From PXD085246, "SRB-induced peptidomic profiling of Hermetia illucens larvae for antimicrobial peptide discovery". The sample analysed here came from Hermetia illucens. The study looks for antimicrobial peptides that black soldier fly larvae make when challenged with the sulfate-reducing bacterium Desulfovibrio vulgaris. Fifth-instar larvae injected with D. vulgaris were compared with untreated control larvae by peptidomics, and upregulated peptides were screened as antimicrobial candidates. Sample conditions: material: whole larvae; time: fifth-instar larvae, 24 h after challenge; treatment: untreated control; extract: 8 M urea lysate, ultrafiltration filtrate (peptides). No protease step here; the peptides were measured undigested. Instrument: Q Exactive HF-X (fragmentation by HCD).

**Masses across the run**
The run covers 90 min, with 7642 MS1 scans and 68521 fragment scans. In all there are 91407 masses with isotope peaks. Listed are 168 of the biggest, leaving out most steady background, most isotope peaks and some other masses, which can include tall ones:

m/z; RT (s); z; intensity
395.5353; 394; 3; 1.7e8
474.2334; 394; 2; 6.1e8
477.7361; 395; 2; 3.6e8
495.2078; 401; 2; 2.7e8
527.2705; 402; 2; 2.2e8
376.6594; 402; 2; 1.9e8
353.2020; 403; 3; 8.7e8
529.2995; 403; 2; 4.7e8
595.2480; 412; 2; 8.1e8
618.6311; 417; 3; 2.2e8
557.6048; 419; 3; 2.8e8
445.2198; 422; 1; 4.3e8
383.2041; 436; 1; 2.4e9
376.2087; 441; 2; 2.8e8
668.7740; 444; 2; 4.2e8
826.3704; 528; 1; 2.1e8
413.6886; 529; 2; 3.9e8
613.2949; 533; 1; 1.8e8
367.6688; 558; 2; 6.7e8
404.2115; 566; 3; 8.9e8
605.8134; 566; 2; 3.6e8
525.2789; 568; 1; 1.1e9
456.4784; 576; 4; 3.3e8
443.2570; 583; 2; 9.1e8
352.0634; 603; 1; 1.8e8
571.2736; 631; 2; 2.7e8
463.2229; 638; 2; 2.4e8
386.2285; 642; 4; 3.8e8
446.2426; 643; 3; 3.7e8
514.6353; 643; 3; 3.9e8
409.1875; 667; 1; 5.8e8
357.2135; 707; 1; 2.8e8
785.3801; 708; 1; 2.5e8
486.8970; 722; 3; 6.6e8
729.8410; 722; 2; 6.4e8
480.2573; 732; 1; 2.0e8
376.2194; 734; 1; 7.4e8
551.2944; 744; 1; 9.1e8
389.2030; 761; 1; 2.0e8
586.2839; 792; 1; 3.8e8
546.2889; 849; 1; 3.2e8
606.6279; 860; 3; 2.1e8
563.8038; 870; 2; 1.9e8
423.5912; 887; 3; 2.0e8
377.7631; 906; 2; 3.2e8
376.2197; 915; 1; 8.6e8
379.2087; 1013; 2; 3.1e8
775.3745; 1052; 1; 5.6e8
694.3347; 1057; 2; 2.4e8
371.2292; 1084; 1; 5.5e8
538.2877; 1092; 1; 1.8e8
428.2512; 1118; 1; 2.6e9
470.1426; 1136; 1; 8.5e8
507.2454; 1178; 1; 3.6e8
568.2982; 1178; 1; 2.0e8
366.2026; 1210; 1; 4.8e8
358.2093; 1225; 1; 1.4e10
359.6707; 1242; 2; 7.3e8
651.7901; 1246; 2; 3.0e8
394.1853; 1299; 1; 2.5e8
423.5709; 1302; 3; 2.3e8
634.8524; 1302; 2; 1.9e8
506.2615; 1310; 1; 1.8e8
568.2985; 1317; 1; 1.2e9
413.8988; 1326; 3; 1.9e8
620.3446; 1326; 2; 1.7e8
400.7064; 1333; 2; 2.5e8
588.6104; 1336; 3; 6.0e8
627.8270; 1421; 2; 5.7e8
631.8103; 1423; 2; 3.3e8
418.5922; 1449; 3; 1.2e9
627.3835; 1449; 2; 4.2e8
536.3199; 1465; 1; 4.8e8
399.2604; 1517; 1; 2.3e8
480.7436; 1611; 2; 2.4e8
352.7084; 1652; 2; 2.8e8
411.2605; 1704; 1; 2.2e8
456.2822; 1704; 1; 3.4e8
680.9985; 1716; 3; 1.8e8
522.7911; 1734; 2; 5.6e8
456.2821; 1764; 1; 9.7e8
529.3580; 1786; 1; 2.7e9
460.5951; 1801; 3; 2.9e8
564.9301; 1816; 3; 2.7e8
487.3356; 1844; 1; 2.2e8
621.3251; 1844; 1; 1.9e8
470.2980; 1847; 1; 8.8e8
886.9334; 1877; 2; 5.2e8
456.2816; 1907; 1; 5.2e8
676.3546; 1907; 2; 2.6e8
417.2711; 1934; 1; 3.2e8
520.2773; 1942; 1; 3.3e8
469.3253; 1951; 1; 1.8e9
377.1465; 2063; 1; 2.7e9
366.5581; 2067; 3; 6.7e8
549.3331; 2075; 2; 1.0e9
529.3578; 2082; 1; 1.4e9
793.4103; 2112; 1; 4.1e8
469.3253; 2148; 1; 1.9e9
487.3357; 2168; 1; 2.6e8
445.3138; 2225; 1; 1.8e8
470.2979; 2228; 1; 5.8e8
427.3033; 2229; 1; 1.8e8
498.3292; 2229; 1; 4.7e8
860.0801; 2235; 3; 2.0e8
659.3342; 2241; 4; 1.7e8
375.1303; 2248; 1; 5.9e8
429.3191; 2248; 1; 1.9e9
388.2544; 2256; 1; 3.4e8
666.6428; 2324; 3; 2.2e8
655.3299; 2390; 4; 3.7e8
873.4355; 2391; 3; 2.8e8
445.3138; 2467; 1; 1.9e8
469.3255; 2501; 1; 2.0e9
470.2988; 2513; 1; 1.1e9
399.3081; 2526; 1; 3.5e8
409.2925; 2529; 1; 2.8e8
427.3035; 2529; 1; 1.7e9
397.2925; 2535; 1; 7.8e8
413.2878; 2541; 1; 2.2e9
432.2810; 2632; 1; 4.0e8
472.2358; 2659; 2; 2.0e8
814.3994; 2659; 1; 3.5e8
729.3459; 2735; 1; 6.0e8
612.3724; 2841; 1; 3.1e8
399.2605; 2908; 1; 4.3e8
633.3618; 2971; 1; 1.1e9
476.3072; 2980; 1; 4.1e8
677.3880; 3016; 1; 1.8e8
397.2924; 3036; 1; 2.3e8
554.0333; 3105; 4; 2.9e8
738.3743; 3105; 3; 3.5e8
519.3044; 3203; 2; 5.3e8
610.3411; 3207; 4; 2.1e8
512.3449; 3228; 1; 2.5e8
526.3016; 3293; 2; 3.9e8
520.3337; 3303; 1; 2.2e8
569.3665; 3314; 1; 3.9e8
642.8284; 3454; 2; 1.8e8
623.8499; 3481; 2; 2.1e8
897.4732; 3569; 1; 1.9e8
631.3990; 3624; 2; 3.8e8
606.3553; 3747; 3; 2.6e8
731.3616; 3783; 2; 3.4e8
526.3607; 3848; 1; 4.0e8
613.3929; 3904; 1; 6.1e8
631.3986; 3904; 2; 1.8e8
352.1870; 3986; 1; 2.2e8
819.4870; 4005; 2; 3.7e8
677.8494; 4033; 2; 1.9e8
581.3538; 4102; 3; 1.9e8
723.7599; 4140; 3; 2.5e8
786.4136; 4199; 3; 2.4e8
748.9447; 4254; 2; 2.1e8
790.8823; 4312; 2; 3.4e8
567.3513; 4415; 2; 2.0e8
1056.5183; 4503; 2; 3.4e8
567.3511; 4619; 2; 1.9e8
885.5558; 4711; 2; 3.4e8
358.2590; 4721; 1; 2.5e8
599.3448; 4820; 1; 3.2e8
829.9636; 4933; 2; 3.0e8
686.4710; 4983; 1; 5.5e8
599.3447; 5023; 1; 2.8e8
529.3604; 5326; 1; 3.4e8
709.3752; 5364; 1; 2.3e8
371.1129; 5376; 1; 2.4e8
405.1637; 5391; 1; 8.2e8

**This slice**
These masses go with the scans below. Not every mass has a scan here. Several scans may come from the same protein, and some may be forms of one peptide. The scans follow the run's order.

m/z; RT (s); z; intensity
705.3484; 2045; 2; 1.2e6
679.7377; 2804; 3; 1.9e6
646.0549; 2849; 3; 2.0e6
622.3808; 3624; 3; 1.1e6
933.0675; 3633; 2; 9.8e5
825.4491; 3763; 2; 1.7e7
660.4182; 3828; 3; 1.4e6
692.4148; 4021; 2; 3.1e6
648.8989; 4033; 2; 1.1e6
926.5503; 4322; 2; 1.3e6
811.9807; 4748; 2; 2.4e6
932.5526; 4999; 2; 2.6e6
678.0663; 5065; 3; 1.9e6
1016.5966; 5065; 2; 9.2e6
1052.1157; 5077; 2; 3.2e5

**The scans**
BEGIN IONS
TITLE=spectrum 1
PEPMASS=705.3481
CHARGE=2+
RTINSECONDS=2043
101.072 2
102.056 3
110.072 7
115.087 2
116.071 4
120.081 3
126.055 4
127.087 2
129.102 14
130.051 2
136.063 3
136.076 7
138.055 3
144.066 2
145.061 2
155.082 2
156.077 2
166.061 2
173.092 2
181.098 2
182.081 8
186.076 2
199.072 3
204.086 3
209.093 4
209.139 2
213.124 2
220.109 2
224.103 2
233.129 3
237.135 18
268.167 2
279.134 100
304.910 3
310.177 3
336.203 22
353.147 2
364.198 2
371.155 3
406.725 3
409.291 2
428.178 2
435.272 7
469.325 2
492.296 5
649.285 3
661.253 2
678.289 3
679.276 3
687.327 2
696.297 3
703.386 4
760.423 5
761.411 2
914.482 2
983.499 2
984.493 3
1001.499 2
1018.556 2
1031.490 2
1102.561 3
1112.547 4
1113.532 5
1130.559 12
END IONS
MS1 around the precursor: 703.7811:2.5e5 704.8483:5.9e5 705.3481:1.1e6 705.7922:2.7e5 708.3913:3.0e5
Rank 1: not identified

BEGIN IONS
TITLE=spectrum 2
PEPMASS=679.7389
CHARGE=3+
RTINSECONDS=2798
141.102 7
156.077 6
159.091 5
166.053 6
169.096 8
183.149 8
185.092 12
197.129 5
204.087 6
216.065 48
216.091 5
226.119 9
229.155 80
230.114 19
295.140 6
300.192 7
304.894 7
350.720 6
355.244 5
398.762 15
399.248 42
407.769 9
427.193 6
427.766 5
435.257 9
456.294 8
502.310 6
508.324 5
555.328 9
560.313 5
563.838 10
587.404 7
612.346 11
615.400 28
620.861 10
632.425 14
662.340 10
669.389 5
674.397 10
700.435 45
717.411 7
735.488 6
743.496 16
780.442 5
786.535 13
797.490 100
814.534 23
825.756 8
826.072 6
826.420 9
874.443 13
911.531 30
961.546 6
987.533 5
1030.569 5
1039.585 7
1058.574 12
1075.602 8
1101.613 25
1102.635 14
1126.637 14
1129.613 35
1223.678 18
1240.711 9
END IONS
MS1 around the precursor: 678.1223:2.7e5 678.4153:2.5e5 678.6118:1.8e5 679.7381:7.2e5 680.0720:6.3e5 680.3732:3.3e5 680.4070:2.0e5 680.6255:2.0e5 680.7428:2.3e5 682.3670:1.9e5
Rank 1: RVVFIKAPSQNPPITRLT (very high, 99%)
Protein: DUF243 domain-containing protein (HERILL_LOCUS934, A0A7R8UCU3)
Fragment matches: 141.102 int AP-CO | 169.096 int AP | 185.092 int PS | 350.720 y6(2+) | 355.244 b3 | 398.762 b7-H2O(2+) | 399.248 y7(2+) | 407.769 b7(2+) | 427.193 int PSQN | 456.294 b8(2+) | 502.310 b4 | 555.328 b10-NH3(2+) | 563.838 b10(2+) | 587.404 a5 | 612.346 y11(2+) | 615.400 b5 | 620.861 b11(2+) | 669.389 b12(2+) | 700.435 y6 | 743.496 b6 | 786.535 a7 | 797.490 y7 | 814.534 b7 | 911.531 y8 | 1039.585 y9 | 1126.637 y10 | 1223.678 y11 | 1240.711 b11

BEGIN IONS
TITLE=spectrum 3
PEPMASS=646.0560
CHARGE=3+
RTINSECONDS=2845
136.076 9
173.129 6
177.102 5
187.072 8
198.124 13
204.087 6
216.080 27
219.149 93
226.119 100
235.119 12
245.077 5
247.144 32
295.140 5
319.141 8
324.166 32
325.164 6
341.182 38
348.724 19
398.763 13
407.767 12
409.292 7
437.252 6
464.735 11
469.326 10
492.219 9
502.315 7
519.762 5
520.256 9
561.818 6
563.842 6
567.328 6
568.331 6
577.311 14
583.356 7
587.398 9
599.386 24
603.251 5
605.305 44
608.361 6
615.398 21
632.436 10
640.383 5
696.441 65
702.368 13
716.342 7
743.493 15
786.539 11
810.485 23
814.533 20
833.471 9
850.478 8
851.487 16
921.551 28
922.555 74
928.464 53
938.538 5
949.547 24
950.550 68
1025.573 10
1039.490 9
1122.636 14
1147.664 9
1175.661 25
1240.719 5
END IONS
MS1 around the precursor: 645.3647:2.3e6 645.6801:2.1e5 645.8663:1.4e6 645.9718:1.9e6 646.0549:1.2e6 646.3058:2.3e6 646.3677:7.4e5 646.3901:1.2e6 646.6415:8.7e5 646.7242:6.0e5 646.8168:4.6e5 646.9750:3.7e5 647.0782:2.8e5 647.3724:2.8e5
Against scan 2, the neutral mass is about 101.05 Da lighter. The peaks in common include that scan's b4, b5, b6, b7, b7(2+), b10(2+) and b11. Shifted by that mass, divided by the ion's charge: that scan's y6 to 599.386 (y5 here), y7 to 696.441 (y6 here), y7(2+) to 348.724 (y6(2+) here), y8 to 810.485 (y7 here), y9 to 938.538 (y8 here).
Rank 1: RVVFIKAPSQNPPITRL (very high, 99%)
Protein: DUF243 domain-containing protein (HERILL_LOCUS934, A0A7R8UCU3)
Fragment matches: 348.724 y6(2+) | 398.763 b7-H2O(2+) | 407.767 b7(2+) | 502.315 b4 | 561.818 y10(2+) | 563.842 b10(2+) | 599.386 y5 | 615.398 b5 | 640.383 precursor-NH3(3+) | 696.441 y6 | 743.493 b6 | 786.539 a7 | 810.485 y7 | 814.533 b7 | 938.538 y8 | 1025.573 y9 | 1122.636 y10 | 1175.661 y11-H2O | 1240.719 b11

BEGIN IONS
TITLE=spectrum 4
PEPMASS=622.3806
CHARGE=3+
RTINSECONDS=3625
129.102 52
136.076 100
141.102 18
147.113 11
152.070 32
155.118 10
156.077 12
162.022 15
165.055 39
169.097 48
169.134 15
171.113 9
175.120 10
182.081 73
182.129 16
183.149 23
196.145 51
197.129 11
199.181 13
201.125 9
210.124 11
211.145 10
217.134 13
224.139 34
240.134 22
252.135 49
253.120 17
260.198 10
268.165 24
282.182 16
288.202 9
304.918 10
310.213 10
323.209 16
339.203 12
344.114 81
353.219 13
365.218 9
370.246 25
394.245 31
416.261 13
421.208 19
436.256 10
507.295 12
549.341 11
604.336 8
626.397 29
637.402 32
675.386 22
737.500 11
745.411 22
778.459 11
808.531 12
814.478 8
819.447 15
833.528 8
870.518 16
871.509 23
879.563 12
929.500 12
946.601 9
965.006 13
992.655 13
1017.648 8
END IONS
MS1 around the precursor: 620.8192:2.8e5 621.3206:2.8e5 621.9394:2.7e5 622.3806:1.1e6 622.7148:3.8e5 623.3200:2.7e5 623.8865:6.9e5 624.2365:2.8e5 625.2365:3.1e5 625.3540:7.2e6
Rank 1: KAVAPVAPVIAKTVVPAAY (high, 90%)
Protein: Larval cuticle protein A2B (HERILL_LOCUS7063, A0A7R8YSZ1)
Fragment matches: 136.076 immonium Y | 141.102 b3-H2O(2+) | 182.081 y1 | 182.129 b2-H2O | 240.134 int PAA | 253.120 y2 | 268.165 int VAP | 282.182 b3-NH3 | 310.213 int PVI | 339.203 int AVAP | 353.219 b4-NH3 | 365.218 int PVAP | 370.246 b4 | 421.208 y4 | 549.341 b6-NH3 | 637.402 b7 | 833.528 b9 | 946.601 b10 | 1017.648 b11

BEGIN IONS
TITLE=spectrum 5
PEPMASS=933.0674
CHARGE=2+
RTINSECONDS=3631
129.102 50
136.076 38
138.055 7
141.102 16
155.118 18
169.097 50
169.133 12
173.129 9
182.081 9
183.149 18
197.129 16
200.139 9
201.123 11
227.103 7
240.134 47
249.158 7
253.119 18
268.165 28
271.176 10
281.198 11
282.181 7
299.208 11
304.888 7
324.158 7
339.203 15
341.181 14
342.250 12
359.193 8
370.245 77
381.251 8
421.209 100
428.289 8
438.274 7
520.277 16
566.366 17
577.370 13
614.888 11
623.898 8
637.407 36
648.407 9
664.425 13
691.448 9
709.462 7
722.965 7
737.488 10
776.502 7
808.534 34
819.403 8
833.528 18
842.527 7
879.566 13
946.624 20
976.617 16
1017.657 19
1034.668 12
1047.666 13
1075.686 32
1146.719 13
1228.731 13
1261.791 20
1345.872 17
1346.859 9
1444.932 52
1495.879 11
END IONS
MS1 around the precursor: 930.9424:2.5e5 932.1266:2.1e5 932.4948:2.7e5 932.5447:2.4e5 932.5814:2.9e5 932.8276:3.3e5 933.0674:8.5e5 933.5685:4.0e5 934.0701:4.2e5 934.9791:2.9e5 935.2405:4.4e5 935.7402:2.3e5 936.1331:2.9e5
Same neutral mass as scan 4, in a different charge state and at about the same time. The peaks in common include scan 4's b4, b7, b9, b11, y1, y2 and y4.
Rank 1: KAVAPVAPVIAKTVVPAAY (very high, 99%)
Protein: Larval cuticle protein A2B (HERILL_LOCUS7063, A0A7R8YSZ1)
Fragment matches: 136.076 immonium Y | 141.102 int AP-CO | 169.097 int AP | 169.133 int PV-CO | 173.129 int TV-CO | 182.081 y1 | 197.129 int PV | 200.139 b2 | 201.123 int TV | 240.134 int PAA | 253.119 y2 | 268.165 int VAP | 281.198 b3-H2O | 282.181 b3-NH3 | 299.208 b3 | 324.158 y3 | 339.203 int AVAP | 342.250 a4 | 370.245 b4 | 381.251 int APVI | 421.209 y4 | 428.289 int KTVV | 520.277 y5 | 566.366 b6 | 577.370 int PVAPVI | 614.888 b13-H2O(2+) | 623.898 b13(2+) | 637.407 b7 | 664.425 b14-H2O(2+) | 722.965 b15(2+) | 833.528 b9 | 842.527 b18(2+) | 946.624 b10 | 1017.657 b11 | 1228.731 y12 | 1345.872 b14 | 1444.932 b15 | 1495.879 y15

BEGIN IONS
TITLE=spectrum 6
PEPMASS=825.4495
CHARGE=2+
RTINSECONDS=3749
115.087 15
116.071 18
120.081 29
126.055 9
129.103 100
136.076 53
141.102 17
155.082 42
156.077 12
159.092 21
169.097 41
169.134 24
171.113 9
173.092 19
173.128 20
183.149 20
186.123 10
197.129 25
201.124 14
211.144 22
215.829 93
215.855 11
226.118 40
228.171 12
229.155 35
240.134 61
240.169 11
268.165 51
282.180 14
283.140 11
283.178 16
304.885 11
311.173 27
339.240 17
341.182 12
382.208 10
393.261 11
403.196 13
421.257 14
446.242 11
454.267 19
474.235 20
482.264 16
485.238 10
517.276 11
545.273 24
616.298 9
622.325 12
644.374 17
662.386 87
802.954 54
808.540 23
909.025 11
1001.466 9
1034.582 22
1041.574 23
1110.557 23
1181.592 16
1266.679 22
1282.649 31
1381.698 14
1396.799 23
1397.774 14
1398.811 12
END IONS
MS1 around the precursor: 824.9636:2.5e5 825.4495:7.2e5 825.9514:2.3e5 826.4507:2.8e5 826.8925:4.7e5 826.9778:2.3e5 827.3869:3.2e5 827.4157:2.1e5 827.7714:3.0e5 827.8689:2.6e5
Rank 1: APAAYAAPATAIVKTSF (very high, 99%)
Protein: Larval cuticle protein A2B (HERILL_LOCUS7063, A0A7R8YSZ1)
Fragment matches: 120.081 immonium F | 136.076 immonium Y | 141.102 a2 | 169.097 b2 | 240.134 b3 | 283.178 a4 | 311.173 b4 | 341.182 int APAT | 403.196 int PAAY | 446.242 a5 | 454.267 int PATAI | 474.235 b5 | 482.264 y4 | 517.276 a6 | 545.273 b6 | 616.298 b7 | 1034.582 y10 | 1397.774 b15

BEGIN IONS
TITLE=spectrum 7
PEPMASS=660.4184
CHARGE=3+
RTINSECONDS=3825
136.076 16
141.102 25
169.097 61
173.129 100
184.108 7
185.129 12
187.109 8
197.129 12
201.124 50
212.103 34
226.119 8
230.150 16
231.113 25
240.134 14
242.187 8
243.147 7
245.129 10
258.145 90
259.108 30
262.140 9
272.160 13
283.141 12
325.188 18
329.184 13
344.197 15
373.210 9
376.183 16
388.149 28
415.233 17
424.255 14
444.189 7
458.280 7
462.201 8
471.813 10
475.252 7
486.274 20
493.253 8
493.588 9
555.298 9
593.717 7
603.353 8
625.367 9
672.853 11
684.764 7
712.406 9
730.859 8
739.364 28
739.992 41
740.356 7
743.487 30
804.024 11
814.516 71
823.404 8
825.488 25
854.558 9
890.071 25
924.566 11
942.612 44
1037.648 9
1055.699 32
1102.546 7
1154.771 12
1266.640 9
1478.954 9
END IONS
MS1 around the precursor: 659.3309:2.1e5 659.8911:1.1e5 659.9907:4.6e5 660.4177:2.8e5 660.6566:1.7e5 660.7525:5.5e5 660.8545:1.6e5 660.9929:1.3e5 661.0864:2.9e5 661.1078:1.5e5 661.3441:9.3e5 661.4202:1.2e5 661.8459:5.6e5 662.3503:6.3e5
Rank 1: SLATKPNIVLKATLRQLI (very high, 99%)
Protein: Zonadhesin (HERILL_LOCUS7838, A0A7R8URY7)
Fragment matches: 173.129 a2 | 201.124 b2 | 272.160 b3 | 325.188 int PNI | 373.210 b4 | 471.813 y8(2+) | 593.717 y16(3+) | 712.406 b7 | 739.992 y13(2+) | 743.487 y6 | 804.024 y14(2+) | 814.516 y7 | 825.488 b8 | 854.558 y15(2+) | 890.071 y16(2+) | 924.566 b9 | 942.612 y8 | 1037.648 b10 | 1055.699 y9 | 1154.771 y10 | 1478.954 y13

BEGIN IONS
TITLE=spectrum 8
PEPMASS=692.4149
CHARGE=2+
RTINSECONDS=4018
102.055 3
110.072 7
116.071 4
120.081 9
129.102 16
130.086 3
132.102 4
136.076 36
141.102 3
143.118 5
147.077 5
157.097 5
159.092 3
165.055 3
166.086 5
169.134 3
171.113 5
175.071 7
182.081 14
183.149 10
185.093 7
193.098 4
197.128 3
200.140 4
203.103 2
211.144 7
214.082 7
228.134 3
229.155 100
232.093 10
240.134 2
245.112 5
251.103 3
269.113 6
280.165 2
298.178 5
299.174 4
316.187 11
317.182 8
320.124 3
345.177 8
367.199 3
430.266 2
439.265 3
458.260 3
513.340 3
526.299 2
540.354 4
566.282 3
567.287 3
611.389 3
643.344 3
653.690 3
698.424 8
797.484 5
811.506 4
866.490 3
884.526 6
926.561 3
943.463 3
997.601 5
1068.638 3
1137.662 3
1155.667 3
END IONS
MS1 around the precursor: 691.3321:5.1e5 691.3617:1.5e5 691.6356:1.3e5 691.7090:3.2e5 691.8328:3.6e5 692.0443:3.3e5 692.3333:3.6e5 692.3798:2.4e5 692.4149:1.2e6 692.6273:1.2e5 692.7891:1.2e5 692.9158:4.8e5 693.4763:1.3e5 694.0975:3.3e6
Rank 1: SSGLLGQKLIASPL (very high, 99%)
Protein: Uncharacterized protein (HERILL_LOCUS4004, A0A7R8YPQ0)
Fragment matches: 132.102 y1 | 143.118 int GL-CO | 147.077 a2 | 157.097 int SP-CO | 171.113 int GL | 175.071 b2 | 185.093 int SP | 211.144 y2-H2O | 214.082 b3-H2O | 229.155 y2 | 232.093 b3 | 298.178 y3-H2O | 299.174 int LGQ | 316.187 y3 | 317.182 a4 | 345.177 b4 | 430.266 a5 | 458.260 b5 | 643.344 b7 | 884.526 b9 | 926.561 y9 | 997.601 b10 | 1068.638 b11 | 1137.662 b12-H2O | 1155.667 b12

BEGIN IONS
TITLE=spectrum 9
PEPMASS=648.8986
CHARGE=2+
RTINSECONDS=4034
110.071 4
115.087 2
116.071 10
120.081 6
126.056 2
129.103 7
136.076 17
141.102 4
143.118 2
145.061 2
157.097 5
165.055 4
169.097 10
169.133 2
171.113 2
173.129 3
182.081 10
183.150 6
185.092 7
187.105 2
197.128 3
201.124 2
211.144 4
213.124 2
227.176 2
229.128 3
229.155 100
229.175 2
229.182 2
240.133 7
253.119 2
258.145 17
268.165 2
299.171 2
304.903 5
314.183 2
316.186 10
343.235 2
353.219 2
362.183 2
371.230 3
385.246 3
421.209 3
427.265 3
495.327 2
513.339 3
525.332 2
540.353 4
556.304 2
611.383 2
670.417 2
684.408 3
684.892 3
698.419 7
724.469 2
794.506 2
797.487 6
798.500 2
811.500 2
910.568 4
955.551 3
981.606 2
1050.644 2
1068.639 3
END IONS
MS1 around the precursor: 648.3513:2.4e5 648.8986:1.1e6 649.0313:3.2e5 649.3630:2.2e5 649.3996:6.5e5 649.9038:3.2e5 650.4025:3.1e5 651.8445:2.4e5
Against scan 8, this peptide measures about 87.03 Da lighter. Shared peaks include scan 8's y2 and y3. Moved by the same mass: scan 8's b3 to 145.061 (b2 here), b4 to 258.145 (b3 here), b5 to 371.230 (b4 here), b7 to 556.304 (b6 here), b9 to 797.487 (b8 here).
Rank 1: SGLLGQKLIASPL (very high, 99%)
Protein: Uncharacterized protein (HERILL_LOCUS4004, A0A7R8YPQ0)
Fragment matches: 143.118 int GL-CO | 145.061 b2 | 157.097 int SP-CO | 171.113 int GL | 185.092 int SP | 211.144 y2-H2O | 227.176 int LL | 229.155 y2 | 240.133 b3-H2O | 258.145 b3 | 299.171 int LGQ | 314.183 int GQK | 316.186 y3 | 343.235 a4 | 353.219 b4-H2O | 371.230 b4 | 385.246 int LIAS | 427.265 int LGQK | 556.304 b6 | 684.408 b7 | 724.469 y7-NH3 | 797.487 b8 | 910.568 b9 | 981.606 b10 | 1050.644 b11-H2O | 1068.639 b11

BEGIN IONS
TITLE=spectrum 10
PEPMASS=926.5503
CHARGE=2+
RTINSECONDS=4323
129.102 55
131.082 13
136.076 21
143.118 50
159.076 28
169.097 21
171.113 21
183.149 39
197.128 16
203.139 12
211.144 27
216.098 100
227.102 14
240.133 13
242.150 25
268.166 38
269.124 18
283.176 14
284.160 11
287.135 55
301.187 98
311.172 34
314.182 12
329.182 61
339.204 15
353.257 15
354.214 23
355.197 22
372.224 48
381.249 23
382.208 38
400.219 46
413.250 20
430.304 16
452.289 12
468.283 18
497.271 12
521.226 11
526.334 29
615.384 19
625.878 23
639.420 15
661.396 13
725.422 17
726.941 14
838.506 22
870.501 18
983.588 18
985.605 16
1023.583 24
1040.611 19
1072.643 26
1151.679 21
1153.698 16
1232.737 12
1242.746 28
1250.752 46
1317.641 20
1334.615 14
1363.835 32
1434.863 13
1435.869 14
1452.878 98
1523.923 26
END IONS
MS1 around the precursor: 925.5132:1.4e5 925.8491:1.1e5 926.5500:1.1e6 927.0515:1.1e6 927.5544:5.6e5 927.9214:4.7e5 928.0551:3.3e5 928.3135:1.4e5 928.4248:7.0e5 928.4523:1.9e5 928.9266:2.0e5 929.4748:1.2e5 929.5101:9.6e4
Rank 1: SAGIAPLGLSSGLLGQKVIA (very high, 99%)
Protein: Uncharacterized protein (HERILL_LOCUS4004, A0A7R8YPQ0)
Fragment matches: 131.082 a2 | 159.076 b2 | 203.139 y2 | 216.098 b3 | 242.150 int AGI | 268.166 int PLG | 301.187 a4 | 311.172 b4-H2O | 314.182 int GQK | 329.182 b4 | 339.204 int GIAP | 372.224 a5 | 381.249 int PLGL | 382.208 b5-H2O | 400.219 b5 | 413.250 int GQKV | 430.304 y4 | 468.283 int PLGLS | 497.271 b6 | 615.384 y6 | 726.941 y15(2+) | 838.506 y18-H2O(2+) | 985.605 y10 | 1072.643 y11 | 1242.746 y13 | 1434.863 y15-H2O | 1435.869 y15-NH3 | 1452.878 y15 | 1523.923 y16

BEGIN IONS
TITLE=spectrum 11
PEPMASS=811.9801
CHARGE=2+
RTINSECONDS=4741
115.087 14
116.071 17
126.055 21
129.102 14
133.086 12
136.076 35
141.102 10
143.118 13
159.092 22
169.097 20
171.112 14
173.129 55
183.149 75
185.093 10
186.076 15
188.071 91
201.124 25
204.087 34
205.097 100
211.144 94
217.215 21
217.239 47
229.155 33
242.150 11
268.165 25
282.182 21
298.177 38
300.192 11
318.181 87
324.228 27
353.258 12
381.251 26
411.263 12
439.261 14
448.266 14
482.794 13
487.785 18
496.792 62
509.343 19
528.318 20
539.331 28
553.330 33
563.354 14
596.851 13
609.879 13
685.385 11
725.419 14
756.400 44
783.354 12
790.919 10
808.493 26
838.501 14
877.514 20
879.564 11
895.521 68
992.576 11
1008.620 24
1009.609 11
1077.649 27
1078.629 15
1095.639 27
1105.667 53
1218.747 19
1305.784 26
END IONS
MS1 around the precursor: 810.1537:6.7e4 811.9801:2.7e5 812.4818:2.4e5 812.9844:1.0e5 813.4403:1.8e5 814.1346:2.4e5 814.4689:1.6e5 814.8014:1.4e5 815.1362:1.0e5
Rank 1: SLPLGLKGLESPLLW (very high, 99%)
Protein: Uncharacterized protein (HERILL_LOCUS4004, A0A7R8YPQ0)
Fragment matches: 159.092 immonium W | 173.129 a2 | 201.124 b2 | 205.097 y1 | 268.165 int PLG | 298.177 b3 | 318.181 y2 | 324.228 int LPL | 381.251 int LPLG | 411.263 b4 | 509.343 int PLGLK | 528.318 y4 | 563.354 b6-H2O | 596.851 b12(2+) | 879.564 b9 | 1008.620 b10 | 1077.649 b11-H2O | 1078.629 b11-NH3 | 1095.639 b11 | 1305.784 b13

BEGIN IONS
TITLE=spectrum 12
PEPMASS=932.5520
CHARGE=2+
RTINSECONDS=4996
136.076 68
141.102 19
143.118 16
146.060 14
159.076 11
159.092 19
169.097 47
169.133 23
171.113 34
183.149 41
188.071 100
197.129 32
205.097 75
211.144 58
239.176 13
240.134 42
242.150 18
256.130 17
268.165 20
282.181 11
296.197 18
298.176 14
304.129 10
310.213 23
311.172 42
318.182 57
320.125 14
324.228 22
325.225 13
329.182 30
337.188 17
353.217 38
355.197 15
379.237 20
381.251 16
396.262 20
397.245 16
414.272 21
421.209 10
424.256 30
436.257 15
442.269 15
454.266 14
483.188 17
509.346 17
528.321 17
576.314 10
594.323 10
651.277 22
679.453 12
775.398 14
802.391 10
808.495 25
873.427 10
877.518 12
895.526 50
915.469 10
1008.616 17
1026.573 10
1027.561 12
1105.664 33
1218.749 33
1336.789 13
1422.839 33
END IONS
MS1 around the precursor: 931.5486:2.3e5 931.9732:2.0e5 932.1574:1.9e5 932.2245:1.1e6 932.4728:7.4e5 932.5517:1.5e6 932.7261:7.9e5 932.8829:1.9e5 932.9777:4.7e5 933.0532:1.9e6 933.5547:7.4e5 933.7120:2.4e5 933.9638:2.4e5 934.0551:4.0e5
Relative to scan 11, the neutral mass is about 241.14 Da heavier. The peaks in common include scan 11's y1, y2 and y4. Shifted by that mass: that scan's b2 to 442.269 (b5 here), b11 to 1336.789 (b14 here).
Rank 1: GLASLPLGLKGLESPLLW (high, 90%)
Protein: Uncharacterized protein (HERILL_LOCUS4004, A0A7R8YPQ0)
Fragment matches: 143.118 a2 | 159.092 immonium W | 171.113 b2 | 205.097 y1 | 242.150 b3 | 268.165 int PLG | 298.176 int SLP | 311.172 b4-H2O | 318.182 y2 | 324.228 int LPL | 329.182 b4 | 381.251 int LPLG | 414.272 a5 | 424.256 b5-H2O | 442.269 b5 | 509.346 int PLGLK | 528.321 y4 | 895.526 y17-NH3(2+) | 1336.789 b14 | 1422.839 y13

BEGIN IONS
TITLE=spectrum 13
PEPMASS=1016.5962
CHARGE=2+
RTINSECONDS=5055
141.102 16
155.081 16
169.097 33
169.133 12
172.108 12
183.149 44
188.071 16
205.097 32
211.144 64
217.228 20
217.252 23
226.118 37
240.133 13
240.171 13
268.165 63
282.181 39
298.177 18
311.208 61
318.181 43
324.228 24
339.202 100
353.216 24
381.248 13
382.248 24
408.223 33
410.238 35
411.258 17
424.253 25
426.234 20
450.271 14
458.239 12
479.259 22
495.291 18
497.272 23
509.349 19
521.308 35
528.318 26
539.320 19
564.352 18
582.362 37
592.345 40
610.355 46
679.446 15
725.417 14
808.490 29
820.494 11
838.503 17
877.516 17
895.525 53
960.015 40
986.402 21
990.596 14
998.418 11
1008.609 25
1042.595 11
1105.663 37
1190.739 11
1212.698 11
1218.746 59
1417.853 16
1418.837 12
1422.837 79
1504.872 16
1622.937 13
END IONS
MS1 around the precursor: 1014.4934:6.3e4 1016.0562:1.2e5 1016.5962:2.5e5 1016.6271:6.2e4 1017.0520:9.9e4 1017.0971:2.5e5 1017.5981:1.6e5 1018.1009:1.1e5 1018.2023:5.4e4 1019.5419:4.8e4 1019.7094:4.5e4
Compared with scan 12, this peptide measures about 168.09 Da heavier. Shared peaks include scan 12's y1, y2, y4 and y13. Shifted by that mass: that scan's b2 to 339.202 (b4 here), b3 to 410.238 (b5 here), b4 to 497.272 (b6 here), b5 to 610.355 (b7 here), b14 to 1504.872 (b16 here).
Rank 1: APGLASLPLGLKGLESPLLW (very high, 99%)
Protein: Uncharacterized protein (HERILL_LOCUS4004, A0A7R8YPQ0)
Fragment matches: 141.102 a2 | 155.081 int PG | 169.097 b2 | 183.149 int LP-CO | 205.097 y1 | 211.144 int LP | 226.118 b3 | 268.165 int PGL | 298.177 int SLP | 311.208 a4 | 318.181 y2 | 324.228 int LPL | 339.202 b4 | 381.248 int LPLG | 382.248 a5 | 410.238 b5 | 411.258 int SLPL | 426.234 int PGLAS | 479.259 b6-H2O | 497.272 b6 | 528.318 y4 | 539.320 int PGLASL | 582.362 a7 | 592.345 b7-H2O | 610.355 b7 | 820.494 b9 | 877.516 b10 | 895.525 y17-NH3(2+) | 990.596 b11 | 1042.595 y9 | 1212.698 y11 | 1417.853 b15 | 1422.837 y13 | 1504.872 b16 | 1622.937 y15

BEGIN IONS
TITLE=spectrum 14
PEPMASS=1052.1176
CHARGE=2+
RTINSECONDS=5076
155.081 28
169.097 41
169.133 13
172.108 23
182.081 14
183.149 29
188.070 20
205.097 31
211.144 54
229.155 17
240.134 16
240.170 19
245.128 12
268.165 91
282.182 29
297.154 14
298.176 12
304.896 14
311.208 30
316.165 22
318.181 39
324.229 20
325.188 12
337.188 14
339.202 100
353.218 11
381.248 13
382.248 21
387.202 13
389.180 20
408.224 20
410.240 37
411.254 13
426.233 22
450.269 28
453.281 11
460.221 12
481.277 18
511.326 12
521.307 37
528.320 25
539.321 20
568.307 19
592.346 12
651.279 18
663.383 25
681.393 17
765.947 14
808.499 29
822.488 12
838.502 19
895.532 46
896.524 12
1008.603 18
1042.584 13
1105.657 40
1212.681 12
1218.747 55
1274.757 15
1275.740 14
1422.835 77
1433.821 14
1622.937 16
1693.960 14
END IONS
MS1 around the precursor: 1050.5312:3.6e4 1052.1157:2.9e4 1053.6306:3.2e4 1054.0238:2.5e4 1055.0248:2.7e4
Compared with scan 13, this peptide measures about 71.04 Da heavier. The peaks in common include scan 13's y1, y2, y4, y9, y11, y13 and y15. Moved by the same mass: scan 13's b2 to 240.134 (b3 here), b3 to 297.154 (b4 here), b4 to 410.240 (b5 here), b5 to 481.277 (b6 here), b6 to 568.307 (b7 here).
Rank 1: AAPGLASLPLGLKGLESPLLW (very high, 98%)
Protein: Uncharacterized protein (HERILL_LOCUS4004, A0A7R8YPQ0)
Fragment matches: 205.097 y1 | 240.134 b3 | 268.165 int PGL | 297.154 b4 | 298.176 int SLP | 318.181 y2 | 324.229 int LPL | 339.202 int APGL | 381.248 int LPLG | 382.248 a5 | 410.240 b5 | 426.233 int PGLAS | 453.281 a6 | 481.277 b6 | 528.320 y4 | 539.321 int PGLASL | 568.307 b7 | 663.383 y12(2+) | 681.393 b8 | 838.502 y16-H2O(2+) | 895.532 y17-NH3(2+) | 1042.584 y9 | 1212.681 y11 | 1422.835 y13 | 1622.937 y15 | 1693.960 y16

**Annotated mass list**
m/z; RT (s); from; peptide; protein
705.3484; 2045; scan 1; no label; -
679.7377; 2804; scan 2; RVVFIKAPSQNPPITRLT; DUF243 domain-containing protein (A0A7R8UCU3)
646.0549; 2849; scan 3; RVVFIKAPSQNPPITRL; DUF243 domain-containing protein (A0A7R8UCU3)
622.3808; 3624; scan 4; KAVAPVAPVIAKTVVPAAY; Larval cuticle protein A2B (A0A7R8YSZ1)
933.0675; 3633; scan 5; KAVAPVAPVIAKTVVPAAY; Larval cuticle protein A2B (A0A7R8YSZ1)
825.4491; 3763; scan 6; APAAYAAPATAIVKTSF; Larval cuticle protein A2B (A0A7R8YSZ1)
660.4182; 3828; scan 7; SLATKPNIVLKATLRQLI; Zonadhesin (A0A7R8URY7)
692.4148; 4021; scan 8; SSGLLGQKLIASPL; Uncharacterized protein (A0A7R8YPQ0)
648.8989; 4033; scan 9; SGLLGQKLIASPL; Uncharacterized protein (A0A7R8YPQ0)
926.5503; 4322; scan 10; SAGIAPLGLSSGLLGQKVIA; Uncharacterized protein (A0A7R8YPQ0)
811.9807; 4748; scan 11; SLPLGLKGLESPLLW; Uncharacterized protein (A0A7R8YPQ0)
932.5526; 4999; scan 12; GLASLPLGLKGLESPLLW; Uncharacterized protein (A0A7R8YPQ0)
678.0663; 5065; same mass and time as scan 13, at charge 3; APGLASLPLGLKGLESPLLW; Uncharacterized protein (A0A7R8YPQ0)
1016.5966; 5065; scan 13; APGLASLPLGLKGLESPLLW; Uncharacterized protein (A0A7R8YPQ0)
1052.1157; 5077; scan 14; AAPGLASLPLGLKGLESPLLW; Uncharacterized protein (A0A7R8YPQ0)

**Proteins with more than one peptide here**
- Scans 2 and 3: 2 peptides of DUF243 domain-containing protein (HERILL_LOCUS934, A0A7R8UCU3). These scans cover residues 118-135 of its 257 residues.
- Scans 4, 5 and 6: 2 peptides of Larval cuticle protein A2B (HERILL_LOCUS7063, A0A7R8YSZ1). These scans cover residues 120-138 and 154-170 of its 179 residues.
- Scans 8, 9, 10, 11, 12, 13 and 14: 7 peptides of Uncharacterized protein (HERILL_LOCUS4004, A0A7R8YPQ0). These scans cover residues 172-225 of its 229 residues.